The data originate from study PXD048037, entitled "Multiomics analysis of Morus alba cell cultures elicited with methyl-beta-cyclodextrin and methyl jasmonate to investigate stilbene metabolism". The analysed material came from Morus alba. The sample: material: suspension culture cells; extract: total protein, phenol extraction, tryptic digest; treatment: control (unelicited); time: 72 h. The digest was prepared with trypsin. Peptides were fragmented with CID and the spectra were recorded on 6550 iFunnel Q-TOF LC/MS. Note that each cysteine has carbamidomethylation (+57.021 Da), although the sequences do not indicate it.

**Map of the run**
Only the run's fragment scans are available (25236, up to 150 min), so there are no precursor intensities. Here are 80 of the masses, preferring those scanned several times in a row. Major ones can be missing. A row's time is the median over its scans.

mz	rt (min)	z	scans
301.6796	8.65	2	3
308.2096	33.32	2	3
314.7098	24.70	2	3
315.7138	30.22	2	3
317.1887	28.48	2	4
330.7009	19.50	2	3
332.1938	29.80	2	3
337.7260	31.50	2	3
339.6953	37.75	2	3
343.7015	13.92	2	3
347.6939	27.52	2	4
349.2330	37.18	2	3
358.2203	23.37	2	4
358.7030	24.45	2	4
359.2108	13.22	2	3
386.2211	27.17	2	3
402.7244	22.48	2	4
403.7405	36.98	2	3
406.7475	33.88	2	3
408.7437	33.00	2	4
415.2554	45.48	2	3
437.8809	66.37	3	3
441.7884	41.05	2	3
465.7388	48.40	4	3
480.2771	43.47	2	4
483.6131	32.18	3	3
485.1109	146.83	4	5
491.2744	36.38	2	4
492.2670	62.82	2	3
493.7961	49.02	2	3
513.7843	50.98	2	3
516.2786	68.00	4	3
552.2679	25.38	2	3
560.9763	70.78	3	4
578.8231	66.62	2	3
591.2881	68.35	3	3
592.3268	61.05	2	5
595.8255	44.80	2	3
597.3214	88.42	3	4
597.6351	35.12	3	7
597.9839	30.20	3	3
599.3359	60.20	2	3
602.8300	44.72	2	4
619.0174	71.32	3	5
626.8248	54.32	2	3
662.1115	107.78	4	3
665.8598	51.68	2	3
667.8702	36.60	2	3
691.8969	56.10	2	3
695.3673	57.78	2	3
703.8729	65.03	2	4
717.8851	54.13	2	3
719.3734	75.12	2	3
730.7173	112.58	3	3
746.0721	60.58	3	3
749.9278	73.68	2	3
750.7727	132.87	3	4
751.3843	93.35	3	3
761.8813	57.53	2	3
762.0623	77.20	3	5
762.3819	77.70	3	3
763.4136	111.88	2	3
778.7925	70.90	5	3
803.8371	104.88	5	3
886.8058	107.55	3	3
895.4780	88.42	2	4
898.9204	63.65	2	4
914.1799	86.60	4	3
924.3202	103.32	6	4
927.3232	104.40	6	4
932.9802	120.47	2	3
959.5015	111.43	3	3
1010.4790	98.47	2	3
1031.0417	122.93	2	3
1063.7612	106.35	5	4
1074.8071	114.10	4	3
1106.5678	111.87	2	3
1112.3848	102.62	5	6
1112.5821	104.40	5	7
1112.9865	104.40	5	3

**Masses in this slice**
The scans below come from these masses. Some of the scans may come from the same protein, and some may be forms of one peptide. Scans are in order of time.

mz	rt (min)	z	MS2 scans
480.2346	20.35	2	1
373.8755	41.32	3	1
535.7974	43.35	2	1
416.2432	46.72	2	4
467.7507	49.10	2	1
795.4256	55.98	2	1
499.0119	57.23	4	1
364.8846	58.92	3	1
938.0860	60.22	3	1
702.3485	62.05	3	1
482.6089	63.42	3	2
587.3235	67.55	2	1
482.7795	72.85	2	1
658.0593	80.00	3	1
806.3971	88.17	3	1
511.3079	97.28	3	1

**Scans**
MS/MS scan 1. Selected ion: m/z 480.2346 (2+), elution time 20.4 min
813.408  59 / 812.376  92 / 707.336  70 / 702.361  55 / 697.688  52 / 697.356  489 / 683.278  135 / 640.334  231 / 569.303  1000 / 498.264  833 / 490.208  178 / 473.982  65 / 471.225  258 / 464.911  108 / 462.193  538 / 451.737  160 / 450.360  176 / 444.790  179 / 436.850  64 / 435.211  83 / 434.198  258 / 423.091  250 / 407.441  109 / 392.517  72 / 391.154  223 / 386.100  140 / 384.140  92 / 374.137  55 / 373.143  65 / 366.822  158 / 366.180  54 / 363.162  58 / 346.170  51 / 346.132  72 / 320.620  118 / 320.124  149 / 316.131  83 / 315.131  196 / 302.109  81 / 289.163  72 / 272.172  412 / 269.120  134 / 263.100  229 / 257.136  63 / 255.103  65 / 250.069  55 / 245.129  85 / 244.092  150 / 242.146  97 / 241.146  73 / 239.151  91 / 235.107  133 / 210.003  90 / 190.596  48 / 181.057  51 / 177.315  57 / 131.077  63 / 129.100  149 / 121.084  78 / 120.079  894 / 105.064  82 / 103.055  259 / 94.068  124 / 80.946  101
Ions assigned:
272.172	y2 +PR
498.264	y4 +PE
569.303	y5 +A
640.334	y6 +A
697.356	y7 +G
812.376	y8 +D
263.100	b2 +FD
320.124	b3 +G
391.154	b4 +A
462.193	b5 +A
302.109	b3-H2O
373.143	b4-H2O
235.107	a2
363.162	a4
434.198	a5
471.225	prec-H2O++
244.092	DGA internal
120.079	imm. F
121.084	imm. F 13C
Best match: FDGAAPEPR (0.99)

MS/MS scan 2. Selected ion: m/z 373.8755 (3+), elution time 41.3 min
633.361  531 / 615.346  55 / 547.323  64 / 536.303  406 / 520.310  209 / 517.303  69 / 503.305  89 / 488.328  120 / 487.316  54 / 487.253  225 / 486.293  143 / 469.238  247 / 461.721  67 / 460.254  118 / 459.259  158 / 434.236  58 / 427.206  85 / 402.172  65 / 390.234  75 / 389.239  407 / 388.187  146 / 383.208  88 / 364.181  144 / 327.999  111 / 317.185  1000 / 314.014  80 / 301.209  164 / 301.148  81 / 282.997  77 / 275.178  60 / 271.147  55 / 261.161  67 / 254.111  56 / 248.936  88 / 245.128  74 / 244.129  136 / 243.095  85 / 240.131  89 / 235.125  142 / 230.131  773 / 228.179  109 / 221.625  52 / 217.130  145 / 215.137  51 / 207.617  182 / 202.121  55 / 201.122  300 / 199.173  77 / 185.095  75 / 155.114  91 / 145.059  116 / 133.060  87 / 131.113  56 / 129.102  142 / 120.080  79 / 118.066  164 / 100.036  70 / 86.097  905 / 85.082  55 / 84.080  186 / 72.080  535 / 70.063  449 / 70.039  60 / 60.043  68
Ions assigned:
389.239	y3 +LEK
536.303	y4 +F
633.361	y5 +P
317.185	y5++
301.148	b3 +GKD
388.187	b4 +S
487.253	b5 +V
244.129	b5++
129.102	y1-H2O
615.346	y5-H2O
469.238	b5-H2O
235.125	b5-H2O++
459.259	a5
245.128	PF internal
261.161	FL internal
60.043	imm. S
70.063	imm. P
72.080	imm. V
84.080	imm. K-NH3
86.097	imm. L/I
120.080	imm. F
Best match: GKDSVPFLEK (0.95)

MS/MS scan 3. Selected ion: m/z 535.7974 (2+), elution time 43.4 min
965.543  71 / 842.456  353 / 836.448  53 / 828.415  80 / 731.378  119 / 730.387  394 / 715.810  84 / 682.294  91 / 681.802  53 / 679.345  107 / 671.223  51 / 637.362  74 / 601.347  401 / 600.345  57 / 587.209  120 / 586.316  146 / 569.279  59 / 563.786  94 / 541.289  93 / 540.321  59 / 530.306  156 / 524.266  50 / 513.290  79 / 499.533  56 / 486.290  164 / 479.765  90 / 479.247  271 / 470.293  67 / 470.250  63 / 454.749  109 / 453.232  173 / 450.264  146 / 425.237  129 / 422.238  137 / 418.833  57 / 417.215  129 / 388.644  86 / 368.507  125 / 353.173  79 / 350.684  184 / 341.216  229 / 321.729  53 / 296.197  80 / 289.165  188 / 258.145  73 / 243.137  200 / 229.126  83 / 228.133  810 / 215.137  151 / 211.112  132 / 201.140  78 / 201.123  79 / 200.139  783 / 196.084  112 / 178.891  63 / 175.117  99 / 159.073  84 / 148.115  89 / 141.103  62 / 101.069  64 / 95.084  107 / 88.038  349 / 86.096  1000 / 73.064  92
Ions assigned:
175.117	y1 +R
289.165	y2 +N
417.215	y3 +Q
530.306	y4 +L
601.347	y5 +A
730.387	y6 +E
422.238	y7++ +I
228.133	b2 +LN
341.216	b3 +I
541.289	b5 +EA
470.250	y8-H2O++
211.112	b2-NH3
453.232	b4-NH3
524.266	b5-NH3
637.362	b6-NH3
200.139	a2
86.096	imm. L/I
Best match: LNIEALQNR (0.90)

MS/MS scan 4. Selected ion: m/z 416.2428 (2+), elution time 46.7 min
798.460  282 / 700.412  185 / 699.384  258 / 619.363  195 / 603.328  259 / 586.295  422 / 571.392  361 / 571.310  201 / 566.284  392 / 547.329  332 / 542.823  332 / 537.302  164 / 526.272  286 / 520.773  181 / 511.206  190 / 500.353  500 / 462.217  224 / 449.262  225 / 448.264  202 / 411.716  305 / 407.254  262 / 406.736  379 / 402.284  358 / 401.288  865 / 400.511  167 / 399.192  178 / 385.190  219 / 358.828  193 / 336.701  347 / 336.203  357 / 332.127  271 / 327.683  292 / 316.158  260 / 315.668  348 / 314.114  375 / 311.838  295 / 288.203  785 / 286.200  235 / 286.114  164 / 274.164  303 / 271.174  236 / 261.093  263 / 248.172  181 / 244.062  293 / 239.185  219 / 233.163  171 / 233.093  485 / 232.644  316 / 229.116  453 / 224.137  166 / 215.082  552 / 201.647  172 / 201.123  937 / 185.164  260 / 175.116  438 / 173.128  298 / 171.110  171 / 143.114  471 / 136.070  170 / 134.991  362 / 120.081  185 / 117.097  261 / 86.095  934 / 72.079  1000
Ions assigned:
175.116	y1 +R
288.203	y2 +L
401.288	y3 +L
500.353	y4 +V
571.392	y5 +A
286.200	y5++
261.093	b2 +EM
332.127	b3 +A
271.174	y2-NH3
314.114	b3-H2O
526.272	b5-H2O
233.093	a2
72.079	imm. V
86.095	imm. L/I
Best match: EMAVLLR (0.95)

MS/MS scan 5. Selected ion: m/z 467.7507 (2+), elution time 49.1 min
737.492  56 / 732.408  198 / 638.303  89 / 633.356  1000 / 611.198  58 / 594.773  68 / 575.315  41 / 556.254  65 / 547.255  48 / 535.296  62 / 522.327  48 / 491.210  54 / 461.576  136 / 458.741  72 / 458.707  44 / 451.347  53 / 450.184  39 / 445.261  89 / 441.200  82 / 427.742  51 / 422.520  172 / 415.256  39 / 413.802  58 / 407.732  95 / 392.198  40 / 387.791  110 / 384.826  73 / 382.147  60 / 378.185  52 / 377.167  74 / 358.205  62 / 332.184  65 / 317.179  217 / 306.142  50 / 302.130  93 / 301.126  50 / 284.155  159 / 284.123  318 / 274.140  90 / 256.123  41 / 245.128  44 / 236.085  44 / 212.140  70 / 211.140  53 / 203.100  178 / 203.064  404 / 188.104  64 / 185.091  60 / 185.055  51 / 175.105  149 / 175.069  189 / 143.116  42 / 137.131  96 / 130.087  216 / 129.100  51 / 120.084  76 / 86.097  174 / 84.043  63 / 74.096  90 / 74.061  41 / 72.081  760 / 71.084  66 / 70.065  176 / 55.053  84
Ions assigned:
633.356	y5
317.179	y5++
203.064	b2 +DS
302.130	b3 +V
130.087	y1-NH3
358.205	y6-NH3++
185.055	b2-H2O
284.123	b3-H2O
175.069	a2
274.140	a3
458.741	prec-H2O++
245.128	PF internal
70.065	imm. P
72.081	imm. V
84.043	imm. E-H2O
86.097	imm. L/I
Best match: DSVPFLEK (0.45); else something else (0.55)

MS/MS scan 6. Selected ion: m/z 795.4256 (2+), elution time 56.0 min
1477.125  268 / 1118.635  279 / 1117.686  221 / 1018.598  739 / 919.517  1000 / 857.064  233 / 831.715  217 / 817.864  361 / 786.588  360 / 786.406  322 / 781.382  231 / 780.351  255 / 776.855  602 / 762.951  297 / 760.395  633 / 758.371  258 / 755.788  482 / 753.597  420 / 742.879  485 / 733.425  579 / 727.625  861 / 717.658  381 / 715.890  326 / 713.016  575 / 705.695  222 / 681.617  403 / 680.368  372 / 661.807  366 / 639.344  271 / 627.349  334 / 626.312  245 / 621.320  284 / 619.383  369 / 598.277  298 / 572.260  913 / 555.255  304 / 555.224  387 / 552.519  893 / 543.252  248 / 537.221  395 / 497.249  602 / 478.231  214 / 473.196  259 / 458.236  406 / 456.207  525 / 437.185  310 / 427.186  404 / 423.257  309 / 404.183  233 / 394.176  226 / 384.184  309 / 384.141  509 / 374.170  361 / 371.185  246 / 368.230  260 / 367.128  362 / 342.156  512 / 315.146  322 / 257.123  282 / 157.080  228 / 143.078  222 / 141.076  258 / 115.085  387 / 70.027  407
Ions assigned:
423.257	y3 +YLK
619.383	y5 +PV
733.425	y6 +N
919.517	y8 +SV
1018.598	y9 +V
257.123	b3 +AAN
473.196	b5 +SE
572.260	b6 +V
758.371	b8 +VS
715.890	y13-NH3++
115.085	a2
786.406	prec-H2O++
Best match: AANSEVVSVNPVYLK (0.90)

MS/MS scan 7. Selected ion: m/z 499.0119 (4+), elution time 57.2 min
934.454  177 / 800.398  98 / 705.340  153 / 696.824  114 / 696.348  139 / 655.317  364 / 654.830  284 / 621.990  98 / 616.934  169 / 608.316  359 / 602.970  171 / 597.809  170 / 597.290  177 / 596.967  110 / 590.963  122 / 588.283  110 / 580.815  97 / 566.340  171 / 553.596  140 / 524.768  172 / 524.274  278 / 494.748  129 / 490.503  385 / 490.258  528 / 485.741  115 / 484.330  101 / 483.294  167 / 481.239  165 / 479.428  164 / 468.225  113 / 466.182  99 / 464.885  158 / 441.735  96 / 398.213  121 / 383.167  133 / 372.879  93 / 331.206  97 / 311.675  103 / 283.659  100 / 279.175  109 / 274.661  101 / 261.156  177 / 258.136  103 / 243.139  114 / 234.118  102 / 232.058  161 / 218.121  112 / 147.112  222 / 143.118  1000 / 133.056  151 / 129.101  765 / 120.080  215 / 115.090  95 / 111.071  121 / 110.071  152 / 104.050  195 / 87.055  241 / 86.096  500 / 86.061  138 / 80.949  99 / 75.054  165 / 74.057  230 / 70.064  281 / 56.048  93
Ions assigned:
147.112	y1 +K
261.156	y2 +N
934.454	y7
524.274	y8++ +L
597.809	y9++ +F
654.830	y10++ +N
608.316	y15+++
483.294	b5
696.348	y11-H2O++
566.340	b6-H2O
143.118	a2
70.064	imm. P
86.096	imm. L/I
87.055	imm. N
110.071	imm. H
120.080	imm. F
Best match: GIKPSTTNFLHEYMINK (0.99)

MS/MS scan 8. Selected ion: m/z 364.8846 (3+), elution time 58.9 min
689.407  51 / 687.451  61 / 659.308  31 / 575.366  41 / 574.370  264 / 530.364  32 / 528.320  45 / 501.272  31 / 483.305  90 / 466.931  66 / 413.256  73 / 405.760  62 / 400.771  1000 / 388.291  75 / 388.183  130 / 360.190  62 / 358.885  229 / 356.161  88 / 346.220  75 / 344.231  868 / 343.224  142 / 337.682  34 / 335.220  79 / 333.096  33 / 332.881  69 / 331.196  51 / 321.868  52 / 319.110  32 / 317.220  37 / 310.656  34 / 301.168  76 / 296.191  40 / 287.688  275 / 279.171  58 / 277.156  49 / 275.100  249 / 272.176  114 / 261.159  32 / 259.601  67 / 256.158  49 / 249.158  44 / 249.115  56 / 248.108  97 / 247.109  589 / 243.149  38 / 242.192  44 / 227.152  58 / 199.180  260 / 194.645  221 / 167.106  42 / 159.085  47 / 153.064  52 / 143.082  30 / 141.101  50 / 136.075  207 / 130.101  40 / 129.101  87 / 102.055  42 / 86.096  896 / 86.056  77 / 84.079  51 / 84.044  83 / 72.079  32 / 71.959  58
Ions assigned:
388.291	y3 +LKK
574.370	y4 +W
287.688	y4++
687.451	y5 +L
344.231	y5++
400.771	y6++ +L
129.101	y1-H2O
279.171	y4-NH3++
275.100	b2-H2O
388.183	b3-H2O
501.272	b4-H2O
102.055	a1
358.885	prec-H2O+++
249.158	YL-CO internal
277.156	YL internal
413.256	LLW internal
84.044	imm. E-H2O
86.096	imm. L/I
136.075	imm. Y
Best match: EYLLWLKK (0.90)

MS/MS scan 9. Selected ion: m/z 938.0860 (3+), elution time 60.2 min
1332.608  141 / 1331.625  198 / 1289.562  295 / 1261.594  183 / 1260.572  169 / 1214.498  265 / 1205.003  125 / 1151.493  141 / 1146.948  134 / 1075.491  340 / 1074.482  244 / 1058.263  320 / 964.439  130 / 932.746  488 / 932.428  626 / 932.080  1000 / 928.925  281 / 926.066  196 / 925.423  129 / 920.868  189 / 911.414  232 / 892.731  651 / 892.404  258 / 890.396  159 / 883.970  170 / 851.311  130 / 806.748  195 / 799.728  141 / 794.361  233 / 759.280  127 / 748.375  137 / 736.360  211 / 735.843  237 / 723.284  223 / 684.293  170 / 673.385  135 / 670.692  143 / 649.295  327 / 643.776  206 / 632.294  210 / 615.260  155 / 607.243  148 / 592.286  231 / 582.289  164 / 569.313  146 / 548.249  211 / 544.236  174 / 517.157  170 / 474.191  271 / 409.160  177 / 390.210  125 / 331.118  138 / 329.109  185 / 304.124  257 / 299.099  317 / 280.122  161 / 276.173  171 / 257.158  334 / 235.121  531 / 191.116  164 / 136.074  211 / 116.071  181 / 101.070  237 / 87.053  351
Ions assigned:
735.843	y12++
1289.562	y22++
235.121	b2 +HP
607.243	b5 +ENE
304.124	b5++
851.311	b7 +DE
257.158	y2-H2O
474.191	b8-NH3++
1146.948	b20-H2O++
932.080	prec-H2O+++
87.053	imm. N
101.070	imm. Q
136.074	imm. Y
Best match: HPENEDELAYSGPDFHDLDENLQK (0.60); else something else (0.40)

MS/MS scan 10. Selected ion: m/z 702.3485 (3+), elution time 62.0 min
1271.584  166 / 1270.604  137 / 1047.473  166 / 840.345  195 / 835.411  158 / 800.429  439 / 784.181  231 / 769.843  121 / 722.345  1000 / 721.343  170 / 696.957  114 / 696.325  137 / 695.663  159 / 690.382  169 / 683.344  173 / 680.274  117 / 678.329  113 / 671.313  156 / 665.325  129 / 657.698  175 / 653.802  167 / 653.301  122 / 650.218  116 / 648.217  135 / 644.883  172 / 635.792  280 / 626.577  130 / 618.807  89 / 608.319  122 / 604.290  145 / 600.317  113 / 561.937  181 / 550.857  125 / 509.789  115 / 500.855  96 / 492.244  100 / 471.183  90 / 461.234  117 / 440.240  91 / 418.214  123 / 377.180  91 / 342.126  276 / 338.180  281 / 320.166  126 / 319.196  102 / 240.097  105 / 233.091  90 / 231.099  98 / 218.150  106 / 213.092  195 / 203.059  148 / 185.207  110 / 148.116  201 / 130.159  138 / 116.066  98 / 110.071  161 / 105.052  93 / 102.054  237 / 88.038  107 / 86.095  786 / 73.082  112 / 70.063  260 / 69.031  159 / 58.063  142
Ions assigned:
218.150	y2 +AK
461.234	y5 +DGA
665.325	y7 +GF
722.345	y8 +G
418.214	y9++ +I
653.301	y13++
338.180	b3 +TVH
800.429	b7
683.344	b6-H2O
440.240	b8-H2O++
342.126	PDE internal
70.063	imm. P
86.095	imm. L/I
88.038	imm. D
102.054	imm. E
110.071	imm. H
653.802	y13++ 13C
Best match: TVHLSYVPDEEIGGFDGAAK (0.90)

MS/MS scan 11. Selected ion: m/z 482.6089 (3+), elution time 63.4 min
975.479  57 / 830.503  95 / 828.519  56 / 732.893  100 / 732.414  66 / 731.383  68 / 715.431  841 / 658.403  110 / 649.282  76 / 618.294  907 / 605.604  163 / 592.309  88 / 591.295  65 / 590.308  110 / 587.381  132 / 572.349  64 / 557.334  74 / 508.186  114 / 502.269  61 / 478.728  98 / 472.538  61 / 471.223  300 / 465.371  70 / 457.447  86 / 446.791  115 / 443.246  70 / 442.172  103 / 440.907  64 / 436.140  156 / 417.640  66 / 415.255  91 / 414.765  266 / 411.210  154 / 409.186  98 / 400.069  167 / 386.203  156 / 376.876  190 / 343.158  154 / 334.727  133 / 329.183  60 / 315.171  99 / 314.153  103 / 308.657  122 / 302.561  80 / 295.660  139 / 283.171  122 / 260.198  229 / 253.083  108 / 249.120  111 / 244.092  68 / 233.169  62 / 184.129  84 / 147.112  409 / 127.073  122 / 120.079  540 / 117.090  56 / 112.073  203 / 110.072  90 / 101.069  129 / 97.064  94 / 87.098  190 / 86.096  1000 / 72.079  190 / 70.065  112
Ions assigned:
147.112	y1 +K
260.198	y2 +L
587.381	y5 +DVI
658.403	y6 +A
715.431	y7 +G
828.519	y8 +L
414.765	y8++
471.223	b5
618.294	b6 +F
731.383	b7 +L
478.728	b10-H2O++
244.092	EGG internal
343.158	GADV internal
72.079	imm. V
86.096	imm. L/I
120.079	imm. F
87.098	imm. L/I 13C
Best match: RAEGGFLGADVILK (0.99)

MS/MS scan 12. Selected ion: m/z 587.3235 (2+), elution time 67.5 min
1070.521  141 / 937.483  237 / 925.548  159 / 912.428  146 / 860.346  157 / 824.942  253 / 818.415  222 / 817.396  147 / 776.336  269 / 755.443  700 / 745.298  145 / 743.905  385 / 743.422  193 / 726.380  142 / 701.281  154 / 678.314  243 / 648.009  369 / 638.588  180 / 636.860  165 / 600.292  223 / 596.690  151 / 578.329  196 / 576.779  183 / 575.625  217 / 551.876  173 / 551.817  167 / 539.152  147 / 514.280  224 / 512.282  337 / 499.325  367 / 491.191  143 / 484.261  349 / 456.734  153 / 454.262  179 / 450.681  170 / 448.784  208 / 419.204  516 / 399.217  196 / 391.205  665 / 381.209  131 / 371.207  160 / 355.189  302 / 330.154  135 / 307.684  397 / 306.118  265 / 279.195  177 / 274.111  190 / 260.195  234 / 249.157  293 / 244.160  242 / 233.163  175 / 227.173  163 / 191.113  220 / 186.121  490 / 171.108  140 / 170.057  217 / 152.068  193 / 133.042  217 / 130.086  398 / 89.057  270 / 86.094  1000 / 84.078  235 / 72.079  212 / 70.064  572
Ions assigned:
755.443	y7
925.548	y9 +GL
306.118	b3 +(pyro)-QHG
419.204	b4 +L
817.396	b8
130.086	y1-NH3
456.734	b9-H2O++
391.205	a4
70.064	imm. P
86.094	imm. L/I
Best match: (pyro)-QHGLPMGLLPK (0.90)

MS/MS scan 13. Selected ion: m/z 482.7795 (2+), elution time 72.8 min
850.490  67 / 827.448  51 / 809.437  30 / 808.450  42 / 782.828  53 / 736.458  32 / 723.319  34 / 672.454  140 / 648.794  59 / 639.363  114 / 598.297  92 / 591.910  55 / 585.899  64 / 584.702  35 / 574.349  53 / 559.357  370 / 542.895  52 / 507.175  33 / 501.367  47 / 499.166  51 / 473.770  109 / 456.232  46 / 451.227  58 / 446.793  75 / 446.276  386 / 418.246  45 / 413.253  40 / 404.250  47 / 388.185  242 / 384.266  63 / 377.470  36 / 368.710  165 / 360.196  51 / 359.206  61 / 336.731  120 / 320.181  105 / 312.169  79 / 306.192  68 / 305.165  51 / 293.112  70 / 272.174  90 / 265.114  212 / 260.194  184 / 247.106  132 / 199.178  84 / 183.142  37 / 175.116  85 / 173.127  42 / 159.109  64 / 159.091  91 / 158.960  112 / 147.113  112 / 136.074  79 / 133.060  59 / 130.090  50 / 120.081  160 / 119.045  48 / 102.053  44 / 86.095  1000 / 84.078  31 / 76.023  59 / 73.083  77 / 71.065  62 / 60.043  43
Compared with scan 8, this peptide measures about 128.09 Da lighter. Shifted by that mass, divided by the ion's charge: scan 8's y4 to 446.276 (y3 here), y5 to 559.357 (y4 here), y6++ to 336.731 (y5++ here).
Ions assigned:
147.113	y1 +K
260.194	y2 +L
446.276	y3 +W
559.357	y4 +L
672.454	y5 +L
336.731	y5++
293.112	b2 +EY
388.185	b3-H2O
265.114	a2
473.770	prec-H2O++
413.253	LLW internal
86.095	imm. L/I
136.074	imm. Y
159.091	imm. W
Best match: EYLLWLK (0.95)

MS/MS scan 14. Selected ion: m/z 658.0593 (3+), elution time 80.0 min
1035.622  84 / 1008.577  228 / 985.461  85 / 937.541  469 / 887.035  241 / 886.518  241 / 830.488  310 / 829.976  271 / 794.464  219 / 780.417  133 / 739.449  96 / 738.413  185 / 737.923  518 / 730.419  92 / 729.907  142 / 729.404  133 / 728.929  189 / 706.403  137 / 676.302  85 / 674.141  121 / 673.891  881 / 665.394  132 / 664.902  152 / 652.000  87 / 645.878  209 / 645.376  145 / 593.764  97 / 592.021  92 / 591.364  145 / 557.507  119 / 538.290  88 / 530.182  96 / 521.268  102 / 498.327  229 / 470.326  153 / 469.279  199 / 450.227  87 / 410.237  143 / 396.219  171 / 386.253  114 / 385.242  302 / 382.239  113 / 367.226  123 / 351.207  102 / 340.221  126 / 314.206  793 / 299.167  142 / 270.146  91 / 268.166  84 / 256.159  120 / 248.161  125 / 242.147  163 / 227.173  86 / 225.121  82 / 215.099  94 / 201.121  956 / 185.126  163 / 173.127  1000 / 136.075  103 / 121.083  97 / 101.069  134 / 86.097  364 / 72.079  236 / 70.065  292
Ions assigned:
248.161	y2 +TK
739.449	y6
937.541	y8 +PT
469.279	y8++
1008.577	y9 +A
645.376	y12++ +PLA
673.891	y13++ +G
737.923	y14++ +Q
794.464	y15++ +L
829.976	y16++ +A
886.518	y17++ +L
201.121	b2 +SL
314.206	b3 +L
385.242	b4 +A
498.327	b5 +L
1035.622	b11
728.929	y14-H2O++
729.404	y14-NH3++
665.394	b7-H2O
173.127	a2
185.126	LA internal
227.173	LL internal
242.147	LQ internal
268.166	GPL internal
270.146	APT internal
70.065	imm. P
86.097	imm. L/I
101.069	imm. Q
645.878	y12++ 13C
729.907	y14-NH3++ 13C
Best match: SLLALQGPLAAPTLQHLTK (0.99)

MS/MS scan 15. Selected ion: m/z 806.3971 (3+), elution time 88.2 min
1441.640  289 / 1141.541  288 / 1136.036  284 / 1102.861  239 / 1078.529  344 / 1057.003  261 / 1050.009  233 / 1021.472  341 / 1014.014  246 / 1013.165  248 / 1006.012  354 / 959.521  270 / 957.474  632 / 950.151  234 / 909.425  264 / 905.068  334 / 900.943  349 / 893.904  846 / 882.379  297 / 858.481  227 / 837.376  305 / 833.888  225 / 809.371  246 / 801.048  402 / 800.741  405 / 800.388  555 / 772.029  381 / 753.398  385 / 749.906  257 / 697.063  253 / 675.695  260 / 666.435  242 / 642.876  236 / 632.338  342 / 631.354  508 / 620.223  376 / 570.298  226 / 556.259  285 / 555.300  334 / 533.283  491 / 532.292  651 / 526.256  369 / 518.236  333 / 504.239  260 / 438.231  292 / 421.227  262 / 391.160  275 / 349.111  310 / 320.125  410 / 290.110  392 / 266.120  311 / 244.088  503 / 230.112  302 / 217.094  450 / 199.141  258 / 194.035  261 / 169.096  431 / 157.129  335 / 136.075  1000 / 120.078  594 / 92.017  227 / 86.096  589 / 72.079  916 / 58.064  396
Ions assigned:
532.292	y4
631.354	y5 +V
858.481	y7 +NL
959.521	y8 +T
957.474	y16++
1014.014	y17++ +L
320.125	b3 +FDG
391.160	b4 +A
504.239	b5 +L
421.227	y7-NH3++
1441.640	b13-NH3
800.388	prec-H2O+++
72.079	imm. V
86.096	imm. L/I
120.078	imm. F
136.075	imm. Y
Best match: FDGALNVDVTEFQTNLVPYPR plus a sodium ion in place of a proton (+21.982 Da), site not determined (0.40); else something else (0.60)

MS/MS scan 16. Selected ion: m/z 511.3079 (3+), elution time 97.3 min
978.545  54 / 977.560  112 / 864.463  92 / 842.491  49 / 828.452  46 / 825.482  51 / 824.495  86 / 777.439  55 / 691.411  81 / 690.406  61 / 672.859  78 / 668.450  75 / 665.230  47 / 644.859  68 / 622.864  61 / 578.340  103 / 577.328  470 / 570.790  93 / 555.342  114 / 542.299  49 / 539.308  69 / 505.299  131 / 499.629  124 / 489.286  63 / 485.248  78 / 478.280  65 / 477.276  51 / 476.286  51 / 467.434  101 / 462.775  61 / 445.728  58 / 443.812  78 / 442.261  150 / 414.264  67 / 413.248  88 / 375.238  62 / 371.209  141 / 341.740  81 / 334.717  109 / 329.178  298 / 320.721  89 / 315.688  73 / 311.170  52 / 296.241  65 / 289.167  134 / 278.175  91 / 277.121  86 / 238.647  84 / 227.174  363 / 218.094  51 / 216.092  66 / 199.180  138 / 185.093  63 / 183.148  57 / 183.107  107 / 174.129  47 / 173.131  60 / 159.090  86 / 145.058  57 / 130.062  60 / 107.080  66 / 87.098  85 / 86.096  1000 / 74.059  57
Ions assigned:
375.238	y3 +SLR
476.286	y4 +T
238.647	y4++
577.328	y5 +T
289.167	y5++
690.406	y6 +L
777.439	y7 +S
864.463	y8 +S
977.560	y9 +I
489.286	y9++
227.174	b2 +LI
442.261	b4 +SQ
555.342	b5 +I
842.491	b8 +ISS
644.859	y12-NH3++
824.495	b8-H2O
825.482	b8-NH3
199.180	a2
505.299	prec-H2O+++
311.170	ISQ-H2O internal
329.178	ISQ internal
74.059	imm. T
86.096	imm. L/I
87.098	imm. L/I 13C
Best match: LISQIISSLTTSLR (0.99)

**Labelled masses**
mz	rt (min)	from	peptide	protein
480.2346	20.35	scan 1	FDGAAPEPR	Sulfurtransferase (W9R534)
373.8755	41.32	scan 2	GKDSVPFLEK	Aminomethyltransferase (W9RJW9)
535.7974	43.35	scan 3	LNIEALQNR	E1 ubiquitin-activating enzyme (W9QQR2)
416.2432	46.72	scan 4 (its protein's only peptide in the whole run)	EMAVLLR	Glycerol-3-phosphate acyltransferase, chloroplastic (W9STQ4) (rests on one peptide)
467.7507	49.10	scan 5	DSVPFLEK (only a guess)	Aminomethyltransferase (W9RJW9), if the peptide is right
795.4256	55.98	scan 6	AANSEVVSVNPVYLK	Peptidase M20 dimerisation domain-containing protein (W9QVS6)
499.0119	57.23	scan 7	GIKPSTTNFLHEYMINK	Mitochondrial glycoprotein (W9S1Z5)
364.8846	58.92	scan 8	EYLLWLKK	Mitochondrial glycoprotein (W9S1Z5)
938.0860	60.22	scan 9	HPENEDELAYSGPDFHDLDENLQK (uncertain)	Mitochondrial glycoprotein (W9S1Z5), if the peptide is right
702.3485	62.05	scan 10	TVHLSYVPDEEIGGFDGAAK	Peptidase M20 dimerisation domain-containing protein (W9QVS6)
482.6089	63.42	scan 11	RAEGGFLGADVILK	Aminomethyltransferase (W9RJW9)
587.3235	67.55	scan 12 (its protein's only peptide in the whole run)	(pyro)-QHGLPMGLLPK	DUF538 domain-containing protein (W9RDZ7) (rests on one peptide)
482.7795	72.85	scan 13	EYLLWLK	Mitochondrial glycoprotein (W9S1Z5)
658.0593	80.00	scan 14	SLLALQGPLAAPTLQHLTK	Aminomethyltransferase (W9RJW9)
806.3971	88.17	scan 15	FDGALNVDVTEFQTNLVPYPR and a sodium ion in place of a proton (+21.982 Da), position not fixed by the fragments (only a guess)	Tubulin alpha chain (W9RQM0), if the peptide is right
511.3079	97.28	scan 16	LISQIISSLTTSLR	a variant or close relative of Tubulin alpha chain (W9RQM0)

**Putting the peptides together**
- Scans 2, 11 and 14: 3 peptides of Aminomethyltransferase (L484_014190, W9RJW9, Morus notabilis). These scans cover residues 93-102, 181-199 and 301-314 of its 407 residues. Scan 5 may belong here too.
- Scans 6 and 10: 2 peptides of Peptidase M20 dimerisation domain-containing protein (L484_020178, W9QVS6, Morus notabilis). These scans cover residues 173-192 and 277-291 of its 425 residues.
- Scans 7, 8 and 13: 3 peptides of Mitochondrial glycoprotein (L484_009891, W9S1Z5, Morus notabilis). These scans cover residues 224-240 and 244-251 of its 258 residues. Scan 9 may belong here too.